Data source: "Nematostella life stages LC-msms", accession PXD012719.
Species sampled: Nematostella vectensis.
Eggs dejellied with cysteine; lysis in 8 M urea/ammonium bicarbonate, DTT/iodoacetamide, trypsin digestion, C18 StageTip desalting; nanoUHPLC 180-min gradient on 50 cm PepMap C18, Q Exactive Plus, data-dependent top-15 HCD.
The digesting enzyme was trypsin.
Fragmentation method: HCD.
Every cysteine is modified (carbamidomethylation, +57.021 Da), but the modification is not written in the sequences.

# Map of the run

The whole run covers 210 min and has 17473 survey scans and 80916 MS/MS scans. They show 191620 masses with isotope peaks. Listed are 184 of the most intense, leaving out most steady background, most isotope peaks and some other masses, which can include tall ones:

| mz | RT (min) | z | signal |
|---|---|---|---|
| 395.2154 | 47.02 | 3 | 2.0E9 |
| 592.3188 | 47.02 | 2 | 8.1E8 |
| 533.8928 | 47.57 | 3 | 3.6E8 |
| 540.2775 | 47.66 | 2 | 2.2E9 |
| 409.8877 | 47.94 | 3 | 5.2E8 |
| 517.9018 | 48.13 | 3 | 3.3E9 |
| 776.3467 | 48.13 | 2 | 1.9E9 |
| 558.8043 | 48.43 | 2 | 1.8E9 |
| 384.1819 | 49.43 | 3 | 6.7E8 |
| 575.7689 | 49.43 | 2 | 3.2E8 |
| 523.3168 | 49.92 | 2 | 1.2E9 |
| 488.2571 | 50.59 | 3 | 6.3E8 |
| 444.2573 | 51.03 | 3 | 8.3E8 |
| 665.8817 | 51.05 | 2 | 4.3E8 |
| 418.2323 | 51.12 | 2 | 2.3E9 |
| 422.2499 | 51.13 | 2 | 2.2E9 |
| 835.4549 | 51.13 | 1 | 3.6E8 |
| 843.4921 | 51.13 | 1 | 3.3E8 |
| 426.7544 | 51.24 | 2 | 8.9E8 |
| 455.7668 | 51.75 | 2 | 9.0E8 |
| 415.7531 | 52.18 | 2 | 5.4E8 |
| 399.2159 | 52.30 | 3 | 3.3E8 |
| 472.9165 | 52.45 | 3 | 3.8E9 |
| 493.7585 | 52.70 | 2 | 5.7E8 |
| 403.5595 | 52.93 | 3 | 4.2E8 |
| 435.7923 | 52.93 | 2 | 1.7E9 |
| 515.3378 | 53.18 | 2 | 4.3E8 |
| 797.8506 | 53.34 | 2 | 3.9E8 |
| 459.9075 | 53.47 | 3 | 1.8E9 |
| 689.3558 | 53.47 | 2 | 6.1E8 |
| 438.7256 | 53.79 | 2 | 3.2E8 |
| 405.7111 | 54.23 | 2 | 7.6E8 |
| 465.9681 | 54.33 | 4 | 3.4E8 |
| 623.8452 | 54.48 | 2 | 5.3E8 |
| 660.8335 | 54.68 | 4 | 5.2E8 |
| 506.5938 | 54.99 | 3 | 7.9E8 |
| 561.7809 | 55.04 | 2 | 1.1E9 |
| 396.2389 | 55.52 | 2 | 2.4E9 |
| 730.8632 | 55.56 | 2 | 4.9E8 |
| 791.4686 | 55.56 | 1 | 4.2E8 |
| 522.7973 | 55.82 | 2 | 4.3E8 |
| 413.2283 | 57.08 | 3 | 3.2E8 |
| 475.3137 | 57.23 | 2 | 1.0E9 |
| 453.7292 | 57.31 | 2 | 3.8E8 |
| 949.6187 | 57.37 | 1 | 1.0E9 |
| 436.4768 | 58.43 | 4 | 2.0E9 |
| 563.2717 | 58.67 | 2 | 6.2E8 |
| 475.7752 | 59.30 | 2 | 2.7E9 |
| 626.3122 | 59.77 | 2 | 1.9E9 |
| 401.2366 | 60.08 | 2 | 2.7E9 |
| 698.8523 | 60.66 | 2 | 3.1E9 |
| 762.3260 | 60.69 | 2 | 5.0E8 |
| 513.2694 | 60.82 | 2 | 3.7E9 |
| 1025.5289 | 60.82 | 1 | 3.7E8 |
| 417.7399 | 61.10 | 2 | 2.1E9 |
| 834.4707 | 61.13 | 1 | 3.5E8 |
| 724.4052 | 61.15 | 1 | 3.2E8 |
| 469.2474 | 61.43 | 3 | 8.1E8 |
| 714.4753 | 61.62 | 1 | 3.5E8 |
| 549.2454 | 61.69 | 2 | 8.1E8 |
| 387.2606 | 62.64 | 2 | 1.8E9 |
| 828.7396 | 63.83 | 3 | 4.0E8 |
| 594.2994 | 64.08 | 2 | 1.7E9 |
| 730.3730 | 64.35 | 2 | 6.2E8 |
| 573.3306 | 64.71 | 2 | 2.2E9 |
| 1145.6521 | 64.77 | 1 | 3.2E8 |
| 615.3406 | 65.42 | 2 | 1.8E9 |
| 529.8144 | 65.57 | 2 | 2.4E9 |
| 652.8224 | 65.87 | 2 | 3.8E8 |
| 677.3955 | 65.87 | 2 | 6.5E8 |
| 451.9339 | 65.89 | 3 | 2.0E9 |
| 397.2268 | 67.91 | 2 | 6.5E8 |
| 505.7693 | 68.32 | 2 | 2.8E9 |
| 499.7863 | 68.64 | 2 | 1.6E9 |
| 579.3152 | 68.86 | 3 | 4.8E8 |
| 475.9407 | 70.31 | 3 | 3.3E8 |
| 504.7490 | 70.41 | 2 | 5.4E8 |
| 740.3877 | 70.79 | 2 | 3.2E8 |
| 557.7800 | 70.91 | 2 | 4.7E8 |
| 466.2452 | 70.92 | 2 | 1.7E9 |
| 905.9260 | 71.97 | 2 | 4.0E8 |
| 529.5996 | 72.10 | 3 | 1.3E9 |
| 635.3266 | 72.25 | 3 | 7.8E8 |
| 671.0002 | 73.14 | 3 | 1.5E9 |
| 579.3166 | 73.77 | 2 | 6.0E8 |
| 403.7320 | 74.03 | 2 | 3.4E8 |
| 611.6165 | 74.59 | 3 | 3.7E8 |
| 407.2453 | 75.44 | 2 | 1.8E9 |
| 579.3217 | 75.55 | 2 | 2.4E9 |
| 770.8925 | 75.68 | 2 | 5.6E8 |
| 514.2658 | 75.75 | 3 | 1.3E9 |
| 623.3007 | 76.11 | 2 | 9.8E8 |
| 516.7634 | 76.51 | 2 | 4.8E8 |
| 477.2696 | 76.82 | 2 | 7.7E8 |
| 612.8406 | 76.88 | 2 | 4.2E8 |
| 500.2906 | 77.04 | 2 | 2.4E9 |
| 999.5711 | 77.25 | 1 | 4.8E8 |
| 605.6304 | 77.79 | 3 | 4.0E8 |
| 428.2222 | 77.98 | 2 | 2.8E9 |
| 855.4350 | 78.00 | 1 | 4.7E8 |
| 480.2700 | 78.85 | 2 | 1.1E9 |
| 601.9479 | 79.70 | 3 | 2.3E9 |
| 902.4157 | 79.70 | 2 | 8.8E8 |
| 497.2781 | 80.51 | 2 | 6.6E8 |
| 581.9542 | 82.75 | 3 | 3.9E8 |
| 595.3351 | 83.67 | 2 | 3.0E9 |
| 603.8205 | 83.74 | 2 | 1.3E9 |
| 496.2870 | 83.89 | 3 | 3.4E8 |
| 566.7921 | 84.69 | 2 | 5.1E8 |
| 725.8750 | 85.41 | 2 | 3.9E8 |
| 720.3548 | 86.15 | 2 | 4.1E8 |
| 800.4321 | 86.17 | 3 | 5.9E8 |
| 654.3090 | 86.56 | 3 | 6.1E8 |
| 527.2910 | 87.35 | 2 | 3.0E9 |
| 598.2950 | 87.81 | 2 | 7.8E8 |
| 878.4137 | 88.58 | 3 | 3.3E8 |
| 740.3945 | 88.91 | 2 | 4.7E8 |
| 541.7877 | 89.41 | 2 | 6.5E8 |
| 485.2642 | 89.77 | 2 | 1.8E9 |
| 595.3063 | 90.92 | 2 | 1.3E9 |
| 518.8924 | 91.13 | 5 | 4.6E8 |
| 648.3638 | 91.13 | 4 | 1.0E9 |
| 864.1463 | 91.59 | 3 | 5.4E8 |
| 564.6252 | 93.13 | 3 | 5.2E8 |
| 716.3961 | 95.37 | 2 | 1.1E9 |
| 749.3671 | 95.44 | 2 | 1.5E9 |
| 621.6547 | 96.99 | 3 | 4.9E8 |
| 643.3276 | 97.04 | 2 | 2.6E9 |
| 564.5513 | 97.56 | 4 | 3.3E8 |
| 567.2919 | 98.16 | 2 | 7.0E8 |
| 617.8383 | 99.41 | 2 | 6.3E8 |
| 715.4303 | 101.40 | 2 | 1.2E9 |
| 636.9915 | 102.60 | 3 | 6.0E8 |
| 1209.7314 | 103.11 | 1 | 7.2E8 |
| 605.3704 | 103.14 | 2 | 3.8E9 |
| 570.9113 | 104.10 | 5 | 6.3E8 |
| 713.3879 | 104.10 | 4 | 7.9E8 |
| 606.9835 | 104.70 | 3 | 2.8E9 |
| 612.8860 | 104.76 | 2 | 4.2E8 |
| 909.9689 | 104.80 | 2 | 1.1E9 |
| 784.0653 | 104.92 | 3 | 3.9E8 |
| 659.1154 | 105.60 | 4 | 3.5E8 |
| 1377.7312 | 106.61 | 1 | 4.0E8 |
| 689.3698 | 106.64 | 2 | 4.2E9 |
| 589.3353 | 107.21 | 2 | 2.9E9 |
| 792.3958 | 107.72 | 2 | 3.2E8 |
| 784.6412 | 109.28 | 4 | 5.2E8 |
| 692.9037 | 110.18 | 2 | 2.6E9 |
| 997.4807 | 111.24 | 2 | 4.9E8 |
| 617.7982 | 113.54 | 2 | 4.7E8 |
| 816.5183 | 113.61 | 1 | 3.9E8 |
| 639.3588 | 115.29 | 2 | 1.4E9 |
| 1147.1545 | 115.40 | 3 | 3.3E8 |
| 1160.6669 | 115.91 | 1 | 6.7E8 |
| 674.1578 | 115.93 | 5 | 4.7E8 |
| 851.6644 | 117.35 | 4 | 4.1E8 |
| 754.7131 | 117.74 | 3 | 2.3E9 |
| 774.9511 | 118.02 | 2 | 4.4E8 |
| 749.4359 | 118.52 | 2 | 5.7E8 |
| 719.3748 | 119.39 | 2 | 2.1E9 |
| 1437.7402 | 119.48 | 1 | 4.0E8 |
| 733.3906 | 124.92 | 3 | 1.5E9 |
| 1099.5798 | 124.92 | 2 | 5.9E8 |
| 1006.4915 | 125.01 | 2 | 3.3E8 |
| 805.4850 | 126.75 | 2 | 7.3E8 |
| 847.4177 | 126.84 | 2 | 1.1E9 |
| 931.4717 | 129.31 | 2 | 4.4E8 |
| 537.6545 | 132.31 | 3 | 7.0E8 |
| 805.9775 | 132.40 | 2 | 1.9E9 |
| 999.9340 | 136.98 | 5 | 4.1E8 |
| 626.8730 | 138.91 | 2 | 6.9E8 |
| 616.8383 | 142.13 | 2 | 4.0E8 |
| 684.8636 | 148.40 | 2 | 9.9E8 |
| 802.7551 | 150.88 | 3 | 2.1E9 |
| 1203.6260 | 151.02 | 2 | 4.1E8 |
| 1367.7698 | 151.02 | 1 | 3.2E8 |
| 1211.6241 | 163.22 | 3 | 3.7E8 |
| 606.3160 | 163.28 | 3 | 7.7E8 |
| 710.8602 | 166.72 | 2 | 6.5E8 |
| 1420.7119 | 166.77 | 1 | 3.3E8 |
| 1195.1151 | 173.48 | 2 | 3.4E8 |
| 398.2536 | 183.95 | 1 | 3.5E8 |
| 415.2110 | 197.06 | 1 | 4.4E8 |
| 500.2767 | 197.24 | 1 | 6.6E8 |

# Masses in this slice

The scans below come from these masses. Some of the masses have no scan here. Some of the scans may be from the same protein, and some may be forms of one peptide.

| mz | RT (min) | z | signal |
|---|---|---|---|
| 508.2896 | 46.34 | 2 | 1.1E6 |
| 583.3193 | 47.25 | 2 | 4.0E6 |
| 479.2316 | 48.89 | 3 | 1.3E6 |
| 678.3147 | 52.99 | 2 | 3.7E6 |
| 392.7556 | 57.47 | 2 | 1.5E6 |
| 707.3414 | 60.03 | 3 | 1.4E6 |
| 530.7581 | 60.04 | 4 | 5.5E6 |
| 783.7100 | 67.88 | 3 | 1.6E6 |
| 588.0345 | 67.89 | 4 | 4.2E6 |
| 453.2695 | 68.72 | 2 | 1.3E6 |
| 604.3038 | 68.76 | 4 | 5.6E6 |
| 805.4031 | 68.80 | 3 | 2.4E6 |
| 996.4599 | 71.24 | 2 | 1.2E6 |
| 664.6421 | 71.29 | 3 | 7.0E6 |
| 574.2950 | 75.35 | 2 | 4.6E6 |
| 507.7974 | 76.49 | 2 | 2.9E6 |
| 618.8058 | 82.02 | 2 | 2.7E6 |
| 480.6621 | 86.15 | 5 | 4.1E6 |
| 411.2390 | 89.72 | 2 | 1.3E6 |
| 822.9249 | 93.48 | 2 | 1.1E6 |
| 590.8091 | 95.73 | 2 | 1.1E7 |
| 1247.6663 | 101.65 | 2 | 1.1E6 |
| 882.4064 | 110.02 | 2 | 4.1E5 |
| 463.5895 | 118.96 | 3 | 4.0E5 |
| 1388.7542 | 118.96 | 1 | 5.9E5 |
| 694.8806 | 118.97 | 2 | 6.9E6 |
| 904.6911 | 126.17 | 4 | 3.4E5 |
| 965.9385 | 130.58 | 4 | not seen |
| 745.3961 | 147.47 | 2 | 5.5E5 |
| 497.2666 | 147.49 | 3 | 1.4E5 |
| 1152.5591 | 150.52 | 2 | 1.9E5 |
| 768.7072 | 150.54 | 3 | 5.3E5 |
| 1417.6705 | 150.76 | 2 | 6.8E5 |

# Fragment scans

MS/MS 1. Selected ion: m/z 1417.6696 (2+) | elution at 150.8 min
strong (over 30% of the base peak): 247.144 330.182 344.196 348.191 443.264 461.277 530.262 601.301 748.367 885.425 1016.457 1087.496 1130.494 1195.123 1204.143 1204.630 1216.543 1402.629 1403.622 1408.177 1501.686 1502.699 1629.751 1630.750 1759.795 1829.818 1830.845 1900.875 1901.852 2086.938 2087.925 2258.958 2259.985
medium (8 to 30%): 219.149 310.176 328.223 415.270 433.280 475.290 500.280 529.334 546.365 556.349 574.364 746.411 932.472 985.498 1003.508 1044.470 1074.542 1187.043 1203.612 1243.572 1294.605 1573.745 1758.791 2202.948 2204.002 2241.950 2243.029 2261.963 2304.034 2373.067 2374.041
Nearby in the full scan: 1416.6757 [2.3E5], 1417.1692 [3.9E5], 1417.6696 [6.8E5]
Peak identities:
y2 +YK	310.176
y4 +GY	530.262
y5 +A	601.301
y6 +F	748.367
y7 +H	885.425
y8 +M	1016.457
y9 +A	1087.496
y10 +E	1216.543
y11 +W	1402.629
y12 +V	1501.686
y14 +GA	1629.751
y15 +E	1758.791
y16 +A	1829.818
y17 +A	1900.875
y19 +GE	2086.938
y21 +GD	2258.958
b2 +VF	247.144
b3 +T	348.191
b4 +L	461.277
b5 +L	574.364
b7 +GD	746.411
b9 +GE	932.472
b10 +A	1003.508
b11 +A	1074.542
b12 +E	1203.612
y21-17	2241.950
b3-18	330.182
b4-18	443.264
b5-18	556.349
b10-18	985.498
a2	219.149
a4	433.280
a5	546.365
parent-17^2	1408.177
int TLL	328.223
int FTLL	475.290
y11 M+1	1403.622
y12 M+1	1502.699
y14 M+1	1630.750
y15 M+1	1759.795
y19 M+1	2087.925
Best candidate: VFTLLGDGEAAEGAVWEAMHFAGYYK selected as M+2 (near certain)

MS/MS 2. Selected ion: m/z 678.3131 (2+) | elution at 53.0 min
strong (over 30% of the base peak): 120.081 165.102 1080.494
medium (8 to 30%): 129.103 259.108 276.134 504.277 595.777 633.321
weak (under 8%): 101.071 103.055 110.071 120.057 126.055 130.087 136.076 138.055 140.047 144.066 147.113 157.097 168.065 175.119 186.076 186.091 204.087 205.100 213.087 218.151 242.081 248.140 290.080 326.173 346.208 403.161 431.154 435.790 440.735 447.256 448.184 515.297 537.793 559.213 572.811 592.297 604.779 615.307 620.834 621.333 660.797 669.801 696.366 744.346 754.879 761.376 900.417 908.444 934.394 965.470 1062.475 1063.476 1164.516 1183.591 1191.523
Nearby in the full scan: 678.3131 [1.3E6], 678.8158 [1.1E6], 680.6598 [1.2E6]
Peak identities:
y1 +K	147.113
y2 +A	218.151
y3 +Q	346.208
y4 +T	447.256
y5 +G	504.277
y6 +E	633.321
y7 +Q	761.376
y8 +F	908.444
y9 +G	965.470
y10 +N[Deamidated]	1080.494
y11^2 +Q	604.779
b2 +FQ	276.134
b4 +N[Deamidated]G	448.184
y1-18	129.103
y1-17	130.087
y6-18	615.307
y7-17	744.346
y10-18	1062.475
y10-17	1063.476
y11-18^2	595.777
b2-17	259.108
b4-17	431.154
a2	248.140
parent-17^2	669.801
Imm-Q	101.071
Imm-F	120.081
Best candidate: FQN[Deamidated]GFQEGTQAK (near certain)

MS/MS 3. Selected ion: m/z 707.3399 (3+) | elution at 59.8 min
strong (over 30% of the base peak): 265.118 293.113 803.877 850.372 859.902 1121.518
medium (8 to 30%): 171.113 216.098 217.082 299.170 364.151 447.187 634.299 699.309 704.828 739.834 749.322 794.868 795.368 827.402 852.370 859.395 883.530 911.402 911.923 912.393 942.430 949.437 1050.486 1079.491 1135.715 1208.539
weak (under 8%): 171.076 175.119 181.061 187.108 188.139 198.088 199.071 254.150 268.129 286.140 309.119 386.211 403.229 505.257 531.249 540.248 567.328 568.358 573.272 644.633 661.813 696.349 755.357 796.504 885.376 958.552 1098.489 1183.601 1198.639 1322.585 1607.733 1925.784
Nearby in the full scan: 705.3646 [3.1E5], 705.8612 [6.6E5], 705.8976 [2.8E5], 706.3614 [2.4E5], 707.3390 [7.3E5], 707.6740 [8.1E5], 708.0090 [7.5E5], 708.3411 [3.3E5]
Peak identities:
y4	567.328
y6 +ME	827.402
y7 +D	942.430
y8 +H	1079.491
y8^2	540.248
y9 +E	1208.539
y11^2 +SL	704.828
y12^2 +T	755.357
y13^2 +P	803.877
b2 +LG	171.113
b3 +Q	299.170
y8-18^2	531.249
y13-18^2	794.868
y13-17^2	795.368
y14-17^2	859.395
int PTS-18	268.129
int PTS	286.140
y14-17^2 M+1	859.902
Best candidate: LGQSQPTSLEHDMETYRK (near certain)

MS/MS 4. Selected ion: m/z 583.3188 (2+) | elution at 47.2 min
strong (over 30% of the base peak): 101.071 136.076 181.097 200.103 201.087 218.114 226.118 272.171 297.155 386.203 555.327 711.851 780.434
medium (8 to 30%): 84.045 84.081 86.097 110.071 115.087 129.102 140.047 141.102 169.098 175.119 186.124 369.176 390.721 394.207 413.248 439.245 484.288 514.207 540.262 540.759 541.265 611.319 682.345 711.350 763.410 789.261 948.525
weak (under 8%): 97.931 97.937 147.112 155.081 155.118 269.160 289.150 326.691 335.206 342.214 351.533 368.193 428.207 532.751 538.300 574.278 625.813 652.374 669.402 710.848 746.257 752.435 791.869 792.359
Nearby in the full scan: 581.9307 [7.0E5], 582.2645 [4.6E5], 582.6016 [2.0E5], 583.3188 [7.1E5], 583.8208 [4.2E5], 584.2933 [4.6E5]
Peak identities:
y2 +QA	218.114
y3 +A	289.150
y4 +P	386.203
y6 +PQ	611.319
y7 +A	682.345
b3 +KNV	342.214
b4 +A	413.248
b5 +A	484.288
b6 +A	555.327
b7 +P	652.374
b7^2	326.691
b8 +Q	780.434
b8^2	390.721
b9^2 +P	439.245
b10 +A	948.525
y2-18	200.103
y2-17	201.087
y4-18	368.193
y4-17	369.176
b2-17	226.118
b6-17	538.300
b6-18^2	269.160
b8-17	763.410
a8	752.435
int APQ	297.155
int APQP	394.207
Imm-Q-17	84.045
Imm-K-17	84.081
Imm-Q	101.071
Best candidate: KNVAAAPQPAQA (near certain)

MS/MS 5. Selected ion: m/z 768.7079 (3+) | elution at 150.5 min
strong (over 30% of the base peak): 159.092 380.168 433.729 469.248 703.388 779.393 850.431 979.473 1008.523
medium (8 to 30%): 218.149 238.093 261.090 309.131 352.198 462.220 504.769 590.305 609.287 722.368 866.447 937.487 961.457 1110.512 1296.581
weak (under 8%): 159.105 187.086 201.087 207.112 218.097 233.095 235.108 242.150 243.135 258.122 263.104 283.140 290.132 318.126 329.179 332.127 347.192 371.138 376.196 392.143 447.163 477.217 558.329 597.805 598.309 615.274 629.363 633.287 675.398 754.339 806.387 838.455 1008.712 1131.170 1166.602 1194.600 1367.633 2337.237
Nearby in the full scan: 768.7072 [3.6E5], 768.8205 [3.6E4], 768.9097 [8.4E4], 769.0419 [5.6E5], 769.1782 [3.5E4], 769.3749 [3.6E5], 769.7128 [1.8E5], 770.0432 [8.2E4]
Peak identities:
y2 +AK	218.149
y3 +E	347.192
y4 +D	462.220
y5 +F	609.287
y6 +L	722.368
y7 +G	779.393
y8 +A	850.431
y9 +E	979.473
y10 +M	1110.512
y11 +W	1296.581
y12 +A	1367.633
b2 +[Carbamyl]-GH	238.093
b3 +A	309.131
b4 +A	380.168
b5 +P	477.217
b6 +I	590.305
b7 +L	703.388
b7^2	352.198
b8 +Y	866.447
b8^2	433.729
b9 +A	937.487
b9^2	469.248
b10 +A	1008.523
b10^2	504.769
b11 +W	1194.600
b11^2	597.805
y3-18	329.179
y9-18	961.457
a8	838.455
a11	1166.602
int EA	201.087
int YA-28	207.112
int ME-28	233.095
int YA	235.108
int AGL	242.150
int AW	258.122
int ME	261.090
int FD	263.104
int WM-28	290.132
int WM	318.126
int MEA	332.127
int FDE	392.143
int PILYA	558.329
int PILYAA	629.363
Imm-W	159.092
b11^2 M+1	598.309
Best candidate: [Carbamyl]-GHAAPILYAAWMEAGLFDEAK (very likely)

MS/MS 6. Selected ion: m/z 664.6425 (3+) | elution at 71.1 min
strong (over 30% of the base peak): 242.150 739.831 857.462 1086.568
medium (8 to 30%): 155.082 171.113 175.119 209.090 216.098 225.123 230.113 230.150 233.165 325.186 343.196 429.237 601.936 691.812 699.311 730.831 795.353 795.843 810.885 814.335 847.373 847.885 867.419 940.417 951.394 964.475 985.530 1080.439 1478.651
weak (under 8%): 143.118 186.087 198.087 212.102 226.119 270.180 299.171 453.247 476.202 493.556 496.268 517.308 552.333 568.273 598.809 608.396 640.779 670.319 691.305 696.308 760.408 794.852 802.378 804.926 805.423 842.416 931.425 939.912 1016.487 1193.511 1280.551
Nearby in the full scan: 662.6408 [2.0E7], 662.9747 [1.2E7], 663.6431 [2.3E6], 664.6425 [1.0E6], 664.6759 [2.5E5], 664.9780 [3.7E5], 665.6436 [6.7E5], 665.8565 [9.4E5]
Compared with scan 3, this peptide measures about 128.09 Da lighter. The peaks in common include scan 3's b2 and b3. Moved by the same mass, divided by the ion's charge: that scan's y6 to 699.311 (y5 here), y7 to 814.335 (y6 here), y8 to 951.394 (y7 here), y8^2 to 476.202 (y7^2 here), y9 to 1080.439 (y8 here).
Peak identities:
y1 +R	175.119
y4 +ETY	568.273
y5 +M	699.311
y6 +D	814.335
y7 +H	951.394
y7^2	476.202
y8 +E	1080.439
y9 +L	1193.511
y10 +S	1280.551
y10^2	640.779
y11^2 +T	691.305
y12 +P	1478.651
y12^2	739.831
y14^2 +SQ	847.373
y16^2 +GQ	939.912
b2 +LG	171.113
b3 +Q	299.171
y12-18^2	730.831
y13-18^2	794.852
y13-17^2	795.353
a2	143.118
y11^2 M+1	691.812
y16^2 M+1	940.417
Best candidate: LGQSQPTSLEHDMETYR (near certain)
Likely interfering peptide: IQTQPGWAGTLR/2 at m/z 664.36, with b2 242.150, b3 343.196, y5 517.308, y7 760.408, y8 857.462, y10 1086.568

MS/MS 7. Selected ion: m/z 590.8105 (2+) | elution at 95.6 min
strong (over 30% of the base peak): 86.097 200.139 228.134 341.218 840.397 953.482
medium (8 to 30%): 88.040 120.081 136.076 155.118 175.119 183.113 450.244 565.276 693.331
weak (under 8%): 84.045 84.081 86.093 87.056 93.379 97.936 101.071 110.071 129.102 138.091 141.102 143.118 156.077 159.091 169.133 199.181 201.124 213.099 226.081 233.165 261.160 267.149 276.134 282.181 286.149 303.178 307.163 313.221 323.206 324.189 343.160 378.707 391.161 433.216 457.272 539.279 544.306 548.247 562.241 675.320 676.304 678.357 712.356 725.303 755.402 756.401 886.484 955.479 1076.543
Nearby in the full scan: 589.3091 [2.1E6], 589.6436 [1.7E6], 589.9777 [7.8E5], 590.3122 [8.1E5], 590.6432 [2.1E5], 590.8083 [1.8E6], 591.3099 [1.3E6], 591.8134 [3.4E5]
Peak identities:
y1 +R	175.119
y2 +Q	303.178
y3 +F	450.244
y4 +D	565.276
y5 +Q	693.331
y6 +F	840.397
y7 +L	953.482
b2 +NL	228.134
b3 +L	341.218
y2-17	286.149
y3-17	433.216
y4-17	548.247
y5-18	675.320
y5-17	676.304
b3-18	323.206
b3-17	324.189
a1	87.056
a2	200.139
a3	313.221
int LF-28	233.165
int LF	261.160
int FQ	276.134
int FQD	391.161
Imm-Q-17	84.045
Imm-L/I	86.097
Imm-D	88.040
Imm-Q	101.071
Imm-F	120.081
Best candidate: NLLFQDFQR (near certain)

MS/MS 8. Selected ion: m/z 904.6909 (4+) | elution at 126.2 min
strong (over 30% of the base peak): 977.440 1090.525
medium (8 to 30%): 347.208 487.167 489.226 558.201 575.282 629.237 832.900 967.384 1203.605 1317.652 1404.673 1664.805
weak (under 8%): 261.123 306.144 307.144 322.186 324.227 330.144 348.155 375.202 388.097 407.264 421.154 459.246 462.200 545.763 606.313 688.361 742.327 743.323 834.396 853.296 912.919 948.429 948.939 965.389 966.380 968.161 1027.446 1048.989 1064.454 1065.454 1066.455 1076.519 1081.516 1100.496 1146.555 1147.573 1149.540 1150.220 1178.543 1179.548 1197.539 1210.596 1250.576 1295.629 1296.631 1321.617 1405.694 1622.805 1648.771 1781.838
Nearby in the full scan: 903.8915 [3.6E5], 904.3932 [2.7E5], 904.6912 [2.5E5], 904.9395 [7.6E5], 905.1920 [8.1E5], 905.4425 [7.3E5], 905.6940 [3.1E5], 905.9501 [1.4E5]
Peak identities:
y2 +FR	322.186
y3 +H	459.246
y4 +F	606.313
y7 +PCN	977.440
y7^2	489.226
y8 +L	1090.525
y8^2	545.763
y9 +I	1203.605
y10 +N	1317.652
y11 +S	1404.673
y13 +PY	1664.805
y13^2	832.900
y14^2 +C	912.919
y15^2 +A	948.429
b4	375.202
b11	1197.539
a4	347.208
int PY	261.123
int GFT	306.144
int PII	324.227
int PYS-18	330.144
int PYS	348.155
int CPY	421.154
int PYSN	462.200
int PYSNI	575.282
int PYSNIL	688.361
Best candidate: AVGFTDEDFSKPIITVACPYSNILPCNFHFR (very likely)

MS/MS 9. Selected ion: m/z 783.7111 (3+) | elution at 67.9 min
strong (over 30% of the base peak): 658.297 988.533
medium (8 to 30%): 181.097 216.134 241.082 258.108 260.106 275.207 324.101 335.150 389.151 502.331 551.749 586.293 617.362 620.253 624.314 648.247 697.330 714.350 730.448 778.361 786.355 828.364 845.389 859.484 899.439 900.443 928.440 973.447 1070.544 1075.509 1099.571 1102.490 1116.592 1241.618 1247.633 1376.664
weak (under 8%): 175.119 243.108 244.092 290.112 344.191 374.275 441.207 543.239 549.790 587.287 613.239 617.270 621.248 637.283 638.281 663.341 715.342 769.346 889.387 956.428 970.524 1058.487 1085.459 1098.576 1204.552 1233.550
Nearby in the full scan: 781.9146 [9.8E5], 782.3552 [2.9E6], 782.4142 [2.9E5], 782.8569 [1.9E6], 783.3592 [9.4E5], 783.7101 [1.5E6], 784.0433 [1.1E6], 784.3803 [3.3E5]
Peak identities:
y2 +KK	275.207
y3 +V	374.275
y4 +Q	502.331
y5 +D	617.362
y6 +L	730.448
y7 +E	859.484
y8 +E	988.533
y9 +Q	1116.592
y10 +M	1247.633
y10^2	624.314
y11 +E	1376.664
b2 +SK	216.134
b3 +Q	344.191
b5 +NQ	586.293
b6 +Q	714.350
b7 +M	845.389
b8 +Q	973.447
b9 +E	1102.490
b9^2	551.749
b10^2 +M	617.270
y8-18	970.524
y9-18	1098.576
y9-17	1099.571
y9-18^2	549.790
y17-18^2	1058.487
b4-17	441.207
b6-17	697.330
b7-17	828.364
b8-17	956.428
b9-17	1085.459
b9-17^2	543.239
int QN	243.108
int DQ	244.092
int QE	258.108
int QM	260.106
int MQE	389.151
Best candidate: SKQNQQMQEMQEELDQVKK (near certain)

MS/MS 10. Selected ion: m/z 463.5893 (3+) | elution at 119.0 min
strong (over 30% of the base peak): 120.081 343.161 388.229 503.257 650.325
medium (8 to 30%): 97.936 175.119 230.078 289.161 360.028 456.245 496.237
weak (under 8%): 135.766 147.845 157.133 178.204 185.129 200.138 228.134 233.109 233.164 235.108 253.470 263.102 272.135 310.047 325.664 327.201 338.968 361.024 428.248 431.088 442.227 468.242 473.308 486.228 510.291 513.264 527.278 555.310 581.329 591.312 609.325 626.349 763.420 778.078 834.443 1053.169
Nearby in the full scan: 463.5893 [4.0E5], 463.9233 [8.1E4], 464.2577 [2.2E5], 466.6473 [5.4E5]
Peak identities:
y1 +R	175.119
y2 +N	289.161
y3 +V	388.229
y4 +D	503.257
y5 +F	650.325
y5^2	325.664
y6 +I	763.420
y7 +A	834.443
b3 +LDN	343.161
b4 +L	456.245
b5 +V	555.310
b6 +A	626.349
y2-17	272.135
y4-17	486.228
b6-17	609.325
a4	428.248
int AI-28	157.133
int AI	185.129
int NL-28	200.138
int NL	228.134
int DN	230.078
int FD-28	235.108
int FD	263.102
int NLV	327.201
int DNLV	442.227
Imm-F	120.081
Best candidate: LDNLVAIFDVNR (near certain)

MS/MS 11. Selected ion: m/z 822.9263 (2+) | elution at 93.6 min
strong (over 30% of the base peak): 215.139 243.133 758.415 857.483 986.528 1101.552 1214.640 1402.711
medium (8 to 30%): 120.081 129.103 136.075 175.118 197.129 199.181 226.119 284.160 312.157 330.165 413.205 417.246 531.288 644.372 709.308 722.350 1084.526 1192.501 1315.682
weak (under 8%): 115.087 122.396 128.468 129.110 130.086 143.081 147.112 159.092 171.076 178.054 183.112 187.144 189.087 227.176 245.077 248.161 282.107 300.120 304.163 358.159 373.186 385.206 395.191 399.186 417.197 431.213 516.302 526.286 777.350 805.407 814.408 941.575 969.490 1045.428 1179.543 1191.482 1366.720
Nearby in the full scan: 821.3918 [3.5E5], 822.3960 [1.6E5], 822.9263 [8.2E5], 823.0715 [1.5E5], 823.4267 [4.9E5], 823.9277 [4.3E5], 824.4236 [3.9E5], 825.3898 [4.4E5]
Peak identities:
y1 +R	175.118
y2 +E	304.163
y3 +L	417.246
y4 +N	531.288
y5 +L	644.372
y6 +N	758.415
y7 +V	857.483
y8 +E	986.528
y9 +D	1101.552
y10 +L	1214.640
y11 +T	1315.682
y12 +S	1402.711
b2 +LE	243.133
b3 +S	330.165
b4 +T	431.213
y8-17	969.490
y9-17	1084.526
b3-18	312.157
b4-18	413.205
b5-18	526.286
a2	215.139
parent-17^2	814.408
int ST-18	171.076
int ST	189.087
int DE	245.077
int LDE	358.159
int STLD	417.197
Best candidate: LESTLDEVNLNLER (near certain)

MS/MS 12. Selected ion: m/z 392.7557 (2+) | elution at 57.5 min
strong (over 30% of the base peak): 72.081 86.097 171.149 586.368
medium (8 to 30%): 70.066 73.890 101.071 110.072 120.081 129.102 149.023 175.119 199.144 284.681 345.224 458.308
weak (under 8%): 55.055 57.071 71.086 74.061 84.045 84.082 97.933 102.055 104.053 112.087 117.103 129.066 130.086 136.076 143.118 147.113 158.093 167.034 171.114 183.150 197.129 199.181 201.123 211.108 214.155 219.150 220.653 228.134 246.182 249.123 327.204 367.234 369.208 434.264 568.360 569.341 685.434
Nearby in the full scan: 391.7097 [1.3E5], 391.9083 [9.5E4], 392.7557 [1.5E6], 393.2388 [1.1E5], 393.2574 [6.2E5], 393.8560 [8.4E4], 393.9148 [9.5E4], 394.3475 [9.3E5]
Peak identities:
y1 +R	175.119
y3 +GL	345.224
y4 +I	458.308
y5 +Q	586.368
y6 +V	685.434
b2 +VV	199.144
b3 +Q	327.204
y1-17	158.093
y5-17	569.341
a2	171.149
int IG-28	143.118
int IG	171.114
int VQ	228.134
Imm-V	72.081
Imm-Q-17	84.045
Imm-L/I	86.097
Imm-Q	101.071
Imm-R-17	112.087
Best candidate: VVQIGLR (near certain)

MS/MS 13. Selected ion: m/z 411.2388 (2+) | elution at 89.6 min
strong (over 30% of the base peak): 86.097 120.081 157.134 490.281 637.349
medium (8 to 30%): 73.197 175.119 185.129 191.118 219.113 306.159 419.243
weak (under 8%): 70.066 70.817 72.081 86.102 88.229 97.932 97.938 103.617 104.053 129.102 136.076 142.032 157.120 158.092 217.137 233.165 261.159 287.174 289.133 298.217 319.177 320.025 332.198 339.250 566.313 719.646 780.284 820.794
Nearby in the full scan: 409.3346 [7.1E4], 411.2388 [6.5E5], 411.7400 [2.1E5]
Peak identities:
y1 +R	175.119
y2 +M	306.159
y3 +L	419.243
y4 +A	490.281
y5 +F	637.349
y5^2	319.177
b2 +AL	185.129
b3 +F	332.198
y1-17	158.092
y2-17	289.133
a2	157.134
int FA-28	191.118
int FA	219.113
int LF-28	233.165
int LF	261.159
Imm-L/I	86.097
Imm-M	104.053
Imm-F	120.081
Best candidate: ALFALMR (near certain)

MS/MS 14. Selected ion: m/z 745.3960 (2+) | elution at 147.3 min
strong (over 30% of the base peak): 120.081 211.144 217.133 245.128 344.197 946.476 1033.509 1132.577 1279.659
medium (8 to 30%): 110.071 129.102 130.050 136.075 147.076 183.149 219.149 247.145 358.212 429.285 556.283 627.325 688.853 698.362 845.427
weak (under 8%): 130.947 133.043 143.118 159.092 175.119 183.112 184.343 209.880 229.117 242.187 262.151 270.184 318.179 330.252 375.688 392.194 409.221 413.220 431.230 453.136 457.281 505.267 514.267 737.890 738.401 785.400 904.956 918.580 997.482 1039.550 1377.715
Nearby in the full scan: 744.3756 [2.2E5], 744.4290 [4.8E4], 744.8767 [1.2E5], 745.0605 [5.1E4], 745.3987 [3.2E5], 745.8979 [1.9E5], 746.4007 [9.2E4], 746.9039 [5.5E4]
Peak identities:
y1 +R	175.119
y2 +S	262.151
y3 +F	409.221
y4 +F	556.283
y5 +A	627.325
y6 +A	698.362
y7 +F	845.427
y8 +T	946.476
y9 +S	1033.509
y10 +V	1132.577
y12^2 +PF	688.853
b2 +IP	211.144
b3 +F	358.212
b4 +V	457.281
y3-17	392.194
a2	183.149
a4	429.285
int PF-28	217.133
int FV-28	219.149
int PF	245.128
int FV	247.145
int PFV	344.197
int PFVS	431.230
Imm-F	120.081
Best candidate: IPFVSTFAAFFSR (near certain)

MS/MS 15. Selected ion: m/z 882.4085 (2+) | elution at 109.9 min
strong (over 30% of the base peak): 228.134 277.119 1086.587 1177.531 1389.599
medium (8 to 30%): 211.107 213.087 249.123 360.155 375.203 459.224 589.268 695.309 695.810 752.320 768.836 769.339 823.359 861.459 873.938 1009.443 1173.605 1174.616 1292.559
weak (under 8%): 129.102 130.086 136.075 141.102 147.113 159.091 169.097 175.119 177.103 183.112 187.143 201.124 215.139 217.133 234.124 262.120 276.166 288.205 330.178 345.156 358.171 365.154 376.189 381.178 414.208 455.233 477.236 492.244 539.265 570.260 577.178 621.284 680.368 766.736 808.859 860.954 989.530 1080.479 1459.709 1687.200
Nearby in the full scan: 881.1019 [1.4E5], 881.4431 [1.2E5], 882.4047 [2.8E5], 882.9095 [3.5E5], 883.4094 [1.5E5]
Peak identities:
y1 +R	175.119
y2 +T	276.166
y4 +SE	492.244
y5 +E	621.284
y6 +M	752.320
y7 +A	823.359
y8 +W	1009.443
y9 +A	1080.479
y10 +P	1177.531
y10^2	589.268
y11 +D	1292.559
y12 +P	1389.599
y12^2	695.309
y13^2 +F	768.836
b2 +IN	228.134
b3 +F	375.203
b2-17	211.107
b3-17	358.171
b4-17	455.233
b5-17	570.260
int PA-28	141.102
int PA	169.097
int PD	213.087
int NF-28	234.124
int NF	262.120
int FPD	360.155
int PDPA	381.178
Imm-W	159.091
y12^2 M+1	695.810
Best candidate: INFPDPAWAMESETR (near certain)

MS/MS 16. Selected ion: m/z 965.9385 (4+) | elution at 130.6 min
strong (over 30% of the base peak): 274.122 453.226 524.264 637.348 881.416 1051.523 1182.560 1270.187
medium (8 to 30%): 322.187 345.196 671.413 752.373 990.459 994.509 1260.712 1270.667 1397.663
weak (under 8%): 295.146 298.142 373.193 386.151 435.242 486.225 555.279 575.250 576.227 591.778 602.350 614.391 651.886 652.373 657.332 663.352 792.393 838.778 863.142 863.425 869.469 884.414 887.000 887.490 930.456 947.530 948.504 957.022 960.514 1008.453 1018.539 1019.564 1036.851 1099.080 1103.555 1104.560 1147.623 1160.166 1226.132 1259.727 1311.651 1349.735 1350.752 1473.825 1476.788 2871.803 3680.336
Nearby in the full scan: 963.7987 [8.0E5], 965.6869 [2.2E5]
Peak identities:
y2 +FR	322.187
y3 +M	453.226
y4 +A	524.264
y5 +L	637.348
y6 +D	752.373
y7 +E	881.416
y8 +L	994.509
y9 +G	1051.523
y10 +M	1182.560
y10^2	591.778
y12 +SQ	1397.663
b3 +MAA	274.122
b4 +V	373.193
b6 +SD	575.250
b10	990.459
b11 +I	1103.555
a4	345.196
b11 M+1	1104.560
Best candidate: MAAVSDSTINIMGSHVGCSIGEDGASQMGLEDLAMFR selected as M+3 (very likely)

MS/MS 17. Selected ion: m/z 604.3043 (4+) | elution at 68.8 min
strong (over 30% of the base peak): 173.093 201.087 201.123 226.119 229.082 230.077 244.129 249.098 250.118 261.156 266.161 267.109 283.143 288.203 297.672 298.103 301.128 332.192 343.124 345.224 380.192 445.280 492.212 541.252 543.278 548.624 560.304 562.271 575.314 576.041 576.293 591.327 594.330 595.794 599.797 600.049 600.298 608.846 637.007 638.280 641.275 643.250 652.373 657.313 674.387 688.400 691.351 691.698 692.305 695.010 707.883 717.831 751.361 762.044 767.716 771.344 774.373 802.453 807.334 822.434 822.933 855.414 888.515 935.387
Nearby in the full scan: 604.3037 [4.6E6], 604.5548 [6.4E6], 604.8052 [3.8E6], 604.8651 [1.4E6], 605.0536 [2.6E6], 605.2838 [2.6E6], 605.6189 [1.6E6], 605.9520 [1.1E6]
Peak identities:
y2 +NK	261.156
y3 +A	332.192
y4 +I	445.280
y5 +D	560.304
y6 +K	688.400
y8 +SL	888.515
y11^2 +TVQ	608.846
y12^2 +S	652.373
y15^2 +PDQ	822.434
y15^3	548.624
y16^3 +K	591.327
y17^3 +H	637.007
y18^3 +Y	691.351
y20^3 +DN	767.716
y20^4	576.041
b2 +[Acetyl]-AD	229.082
b3 +N	343.124
b5 +YH	643.250
b6 +K	771.344
b8^2 +PD	492.212
b17^3	657.313
b18^3 +I	695.010
y2-17	244.129
y5-17	543.278
y13-17^2	707.883
b11-18^2	641.275
a2	201.087
parent-18^4	599.797
parent-17^4	600.049
int TV	201.123
int DN	230.077
int HK	266.161
int YH	301.128
y20^4 M+1	576.293
parent-17^4 M+1	600.298
y15^2 M+1	822.933
Best candidate: [Acetyl]-ADNYHKPDQSTVQSLKDIANK (near certain)

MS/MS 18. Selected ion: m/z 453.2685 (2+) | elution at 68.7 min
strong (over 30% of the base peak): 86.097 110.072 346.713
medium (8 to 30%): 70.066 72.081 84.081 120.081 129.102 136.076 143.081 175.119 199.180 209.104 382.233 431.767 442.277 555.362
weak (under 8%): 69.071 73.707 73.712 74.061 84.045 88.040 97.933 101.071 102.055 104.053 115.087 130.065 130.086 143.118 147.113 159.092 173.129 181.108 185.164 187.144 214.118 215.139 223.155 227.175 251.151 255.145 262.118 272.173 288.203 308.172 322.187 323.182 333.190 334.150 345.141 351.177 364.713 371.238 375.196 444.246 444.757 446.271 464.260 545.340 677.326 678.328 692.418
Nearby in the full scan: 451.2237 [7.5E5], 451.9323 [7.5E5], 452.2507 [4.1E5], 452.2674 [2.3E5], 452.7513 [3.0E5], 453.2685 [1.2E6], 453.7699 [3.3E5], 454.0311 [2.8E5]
Peak identities:
y1 +R	175.119
y2 +P	272.173
y3 +V	371.238
y4 +A	442.277
y5 +L	555.362
y6 +H	692.418
y6^2	346.713
y7^2 +A	382.233
b1 +[Carbamyl]-V	143.081
b2 +A	214.118
b3 +H	351.177
b4 +L	464.260
y2-17	255.145
a1	115.087
a3	323.182
parent-17^2	444.757
int AH-28	181.108
int AH	209.104
int HL-28	223.155
int HL	251.151
int AHL	322.187
Imm-P	70.066
Imm-V	72.081
Imm-L/I	86.097
Imm-H	110.072
Best candidate: [Carbamyl]-VAHLAVPR (very likely)

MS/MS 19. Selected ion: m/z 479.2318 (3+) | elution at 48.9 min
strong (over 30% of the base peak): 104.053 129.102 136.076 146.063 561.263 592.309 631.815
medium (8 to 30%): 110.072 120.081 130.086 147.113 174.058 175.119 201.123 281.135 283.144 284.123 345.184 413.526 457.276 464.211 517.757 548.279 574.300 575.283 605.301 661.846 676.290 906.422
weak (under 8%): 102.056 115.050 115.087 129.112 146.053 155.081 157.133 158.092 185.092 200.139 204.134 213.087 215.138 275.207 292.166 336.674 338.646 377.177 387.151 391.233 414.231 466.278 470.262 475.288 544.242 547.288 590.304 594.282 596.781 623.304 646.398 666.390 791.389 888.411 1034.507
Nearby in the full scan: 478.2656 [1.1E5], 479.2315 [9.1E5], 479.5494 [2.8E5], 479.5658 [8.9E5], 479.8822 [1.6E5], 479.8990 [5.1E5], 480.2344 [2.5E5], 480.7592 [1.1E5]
Peak identities:
y1 +R	175.119
y3 +SD	377.177
y4 +S	464.211
y5 +P	561.263
y5^2	281.135
y6 +D	676.290
y6^2	338.646
b2 +YK	292.166
b3 +V	391.233
b5 +SN	592.309
b6^2 +P	345.184
y1-17	158.092
b5-18	574.300
b5-17	575.283
b6-17^2	336.674
int PAD	284.123
int DPSS	387.151
Imm-R	129.112
Imm-Y	136.076
Best candidate: YKVSNPADPSSDR (near certain)

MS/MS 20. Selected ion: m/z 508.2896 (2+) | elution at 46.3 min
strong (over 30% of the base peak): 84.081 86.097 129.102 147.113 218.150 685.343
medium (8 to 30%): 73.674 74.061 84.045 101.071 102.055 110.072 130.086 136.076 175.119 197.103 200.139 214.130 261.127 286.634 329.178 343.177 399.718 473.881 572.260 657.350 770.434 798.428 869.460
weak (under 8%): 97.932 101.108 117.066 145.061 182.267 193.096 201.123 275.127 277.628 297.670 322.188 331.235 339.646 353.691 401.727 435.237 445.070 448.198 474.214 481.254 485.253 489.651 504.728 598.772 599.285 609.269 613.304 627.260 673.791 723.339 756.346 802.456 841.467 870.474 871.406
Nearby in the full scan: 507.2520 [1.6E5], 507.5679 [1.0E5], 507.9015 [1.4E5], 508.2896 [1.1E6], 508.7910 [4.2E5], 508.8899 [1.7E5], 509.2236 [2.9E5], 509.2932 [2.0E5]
Peak identities:
y1 +K	147.113
y2 +A	218.150
y3 +I	331.235
y7	802.456
y7^2	401.727
b2 +GR	214.130
b5 +PTC	572.260
b5^2	286.634
b6 +I	685.343
b6^2	343.177
b7 +I	798.428
b7^2	399.718
b8 +A	869.460
b8^2	435.237
y1-18	129.102
y1-17	130.086
y2-18	200.139
y2-17	201.123
b2-17	197.103
b5-18^2	277.628
a6	657.350
a7	770.434
a8	841.467
Imm-T	74.061
Imm-K-17	84.081
Imm-L/I	86.097
Imm-K	101.108
Best candidate: GRPTCIIAK (very likely)

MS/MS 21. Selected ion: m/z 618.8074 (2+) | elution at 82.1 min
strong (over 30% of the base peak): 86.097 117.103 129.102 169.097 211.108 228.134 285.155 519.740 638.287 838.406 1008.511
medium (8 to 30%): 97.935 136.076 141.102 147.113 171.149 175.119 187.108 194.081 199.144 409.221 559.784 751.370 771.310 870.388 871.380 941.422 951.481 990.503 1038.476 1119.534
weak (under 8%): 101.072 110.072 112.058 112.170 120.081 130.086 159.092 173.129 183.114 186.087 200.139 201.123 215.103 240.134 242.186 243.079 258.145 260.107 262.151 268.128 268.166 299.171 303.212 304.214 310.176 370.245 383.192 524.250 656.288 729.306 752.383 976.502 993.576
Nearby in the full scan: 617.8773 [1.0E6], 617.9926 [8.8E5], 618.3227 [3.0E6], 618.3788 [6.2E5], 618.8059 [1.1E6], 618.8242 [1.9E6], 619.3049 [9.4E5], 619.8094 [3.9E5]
Peak identities:
y1 +K	147.113
y2 +Y	310.176
y4 +CW	656.288
y5 +D	771.310
y6 +V	870.388
y7 +A	941.422
y8 +P	1038.476
y8^2	519.740
b2 +VV	199.144
y1-18	129.102
y1-17	130.086
y9-18	1119.534
a2	171.149
int VPA	268.166
int PAVD	383.192
int PAVDCW	729.306
Imm-Y	136.076
Imm-W	159.092
Best candidate: VVPAVDCWYK (near certain)

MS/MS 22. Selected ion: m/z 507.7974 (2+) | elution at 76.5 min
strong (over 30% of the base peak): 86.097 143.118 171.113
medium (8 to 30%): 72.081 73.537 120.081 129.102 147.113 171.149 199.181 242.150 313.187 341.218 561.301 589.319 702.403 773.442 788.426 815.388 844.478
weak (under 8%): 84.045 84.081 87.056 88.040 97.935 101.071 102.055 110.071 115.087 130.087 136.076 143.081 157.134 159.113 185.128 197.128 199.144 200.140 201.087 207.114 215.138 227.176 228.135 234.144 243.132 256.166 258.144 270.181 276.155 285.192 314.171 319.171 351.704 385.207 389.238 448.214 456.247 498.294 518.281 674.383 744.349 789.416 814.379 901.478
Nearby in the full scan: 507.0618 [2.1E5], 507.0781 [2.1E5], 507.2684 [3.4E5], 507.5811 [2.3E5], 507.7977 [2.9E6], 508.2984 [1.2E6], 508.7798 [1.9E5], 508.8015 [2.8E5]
Peak identities:
y1 +K	147.113
y2 +E	276.155
y3 +I	389.238
y4 +E	518.281
y5 +A	589.319
y6 +I	702.403
y6^2	351.704
y7 +A	773.442
y8 +A	844.478
b2 +GL	171.113
b3 +A	242.150
b4 +A	313.187
y1-18	129.102
y1-17	130.087
y2-18	258.144
a2	143.118
a4	285.192
int AA-28	115.087
int AA	143.081
int LA-28	157.134
int LA	185.128
int AE	201.087
int EI-28	215.138
int EI	243.132
int LAA	256.166
int IAE	314.171
int AIAE	385.207
Imm-E-18	84.045
Imm-K-17	84.081
Imm-L/I	86.097
Imm-E	102.055
Best candidate: GLAAIAEIEK (near certain)

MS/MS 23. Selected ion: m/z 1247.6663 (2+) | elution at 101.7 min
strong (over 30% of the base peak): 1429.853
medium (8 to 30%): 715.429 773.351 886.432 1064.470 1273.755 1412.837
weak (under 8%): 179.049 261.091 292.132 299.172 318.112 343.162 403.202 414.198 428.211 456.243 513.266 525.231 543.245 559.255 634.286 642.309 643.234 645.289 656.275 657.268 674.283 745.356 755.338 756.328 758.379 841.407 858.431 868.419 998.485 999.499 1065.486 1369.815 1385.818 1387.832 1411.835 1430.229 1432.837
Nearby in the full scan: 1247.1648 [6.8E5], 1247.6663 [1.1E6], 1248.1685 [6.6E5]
Peak identities: -
Best candidate: no confident match

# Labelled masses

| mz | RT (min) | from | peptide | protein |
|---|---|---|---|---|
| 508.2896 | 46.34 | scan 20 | GRPTCIIAK | transketolase (A7RT86) |
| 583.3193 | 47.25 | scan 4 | KNVAAAPQPAQA | Ribosomal protein L37 (A7SDI8) |
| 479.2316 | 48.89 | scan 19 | YKVSNPADPSSDR | transketolase (A7RT86) |
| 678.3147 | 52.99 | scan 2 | FQN[Deamidated]GFQEGTQAK | Ribosomal protein L37 (A7SDI8) |
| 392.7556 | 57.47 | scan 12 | VVQIGLR | Agmatinase (A7SEW0) |
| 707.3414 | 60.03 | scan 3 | LGQSQPTSLEHDMETYRK | transketolase (A7RT86) |
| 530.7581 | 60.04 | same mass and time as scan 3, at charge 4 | LGQSQPTSLEHDMETYRK | transketolase (A7RT86) |
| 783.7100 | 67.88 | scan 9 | SKQNQQMQEMQEELDQVKK | Myosin motor domain-containing protein (A7RUF8) |
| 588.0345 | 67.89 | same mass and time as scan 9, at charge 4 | SKQNQQMQEMQEELDQVKK | Myosin motor domain-containing protein (A7RUF8) |
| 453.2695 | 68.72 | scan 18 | [Carbamyl]-VAHLAVPR | transketolase (A7RT86) |
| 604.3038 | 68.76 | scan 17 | [Acetyl]-ADNYHKPDQSTVQSLKDIANK | transketolase (A7RT86) |
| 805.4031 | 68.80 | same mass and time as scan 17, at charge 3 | [Acetyl]-ADNYHKPDQSTVQSLKDIANK | transketolase (A7RT86) |
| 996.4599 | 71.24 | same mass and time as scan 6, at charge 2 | LGQSQPTSLEHDMETYR | transketolase (A7RT86) |
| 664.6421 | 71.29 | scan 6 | LGQSQPTSLEHDMETYR | transketolase (A7RT86) |
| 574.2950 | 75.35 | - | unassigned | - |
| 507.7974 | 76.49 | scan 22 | GLAAIAEIEK | transketolase (A7RT86) |
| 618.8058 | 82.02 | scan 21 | VVPAVDCWYK | Agmatinase (A7SEW0) |
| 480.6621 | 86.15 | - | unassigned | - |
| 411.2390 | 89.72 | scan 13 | ALFALMR | dihydroxy-acid dehydratase (A7RMM9) |
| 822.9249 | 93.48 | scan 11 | LESTLDEVNLNLER | Myosin motor domain-containing protein (A7RUF8) |
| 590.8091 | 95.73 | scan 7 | NLLFQDFQR | Myosin motor domain-containing protein (A7RUF8) |
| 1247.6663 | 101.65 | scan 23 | unassigned | - |
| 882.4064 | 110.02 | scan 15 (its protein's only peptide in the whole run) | INFPDPAWAMESETR | Ubiquinone biosynthesis monooxygenase COQ6, mitochondrial (A7RWT5) (rests on one peptide) |
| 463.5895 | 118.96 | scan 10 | LDNLVAIFDVNR | transketolase (A7RT86) |
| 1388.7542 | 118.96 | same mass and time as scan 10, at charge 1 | LDNLVAIFDVNR | transketolase (A7RT86) |
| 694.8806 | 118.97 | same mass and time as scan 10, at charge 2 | LDNLVAIFDVNR | transketolase (A7RT86) |
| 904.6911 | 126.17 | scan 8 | AVGFTDEDFSKPIITVACPYSNILPCNFHFR | dihydroxy-acid dehydratase (A7RMM9) |
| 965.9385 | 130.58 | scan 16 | MAAVSDSTINIMGSHVGCSIGEDGASQMGLEDLAMFR selected as M+3 | transketolase (A7RT86) |
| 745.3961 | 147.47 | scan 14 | IPFVSTFAAFFSR | transketolase (A7RT86) |
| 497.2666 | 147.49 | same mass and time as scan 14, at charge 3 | IPFVSTFAAFFSR | transketolase (A7RT86) |
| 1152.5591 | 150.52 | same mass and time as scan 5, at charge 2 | [Carbamyl]-GHAAPILYAAWMEAGLFDEAK | transketolase (A7RT86) |
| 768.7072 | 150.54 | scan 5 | [Carbamyl]-GHAAPILYAAWMEAGLFDEAK | transketolase (A7RT86) |
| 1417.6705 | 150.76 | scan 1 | VFTLLGDGEAAEGAVWEAMHFAGYYK selected as M+2 | transketolase (A7RT86) |

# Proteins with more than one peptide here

- Scans 1, 3, 5, 6, 10, 14, 16, 17, 18, 19, 20 and 22: 12 peptides of transketolase (NEMVEDRAFT_v1g162417, A7RT86). These scans cover residues 2-22, 59-71, 77-97, 150-205, 237-245, 270-279, 387-399, 406-442 and 587-594 of its 624 residues.
- Scans 2 and 4: 2 peptides of Ribosomal protein L37 (NEMVEDRAFT_v1g244518, A7SDI8). These scans cover residues 74-85 and 89-100 of its 100 residues.
- Scans 7, 9 and 11: 3 peptides of Myosin motor domain-containing protein (NEMVEDRAFT_v1g60683, A7RUF8). These scans cover residues 167-175, 309-322 and 476-494 of its 513 residues.
- Scans 8 and 13: 2 peptides of dihydroxy-acid dehydratase (NEMVEDRAFT_v1g239399, A7RMM9). These scans cover residues 16-46 and 236-242 of its 557 residues.
- Scans 12 and 21: 2 peptides of Agmatinase (NEMVEDRAFT_v1g211198, A7SEW0). These scans cover residues 170-176 and 195-204 of its 305 residues.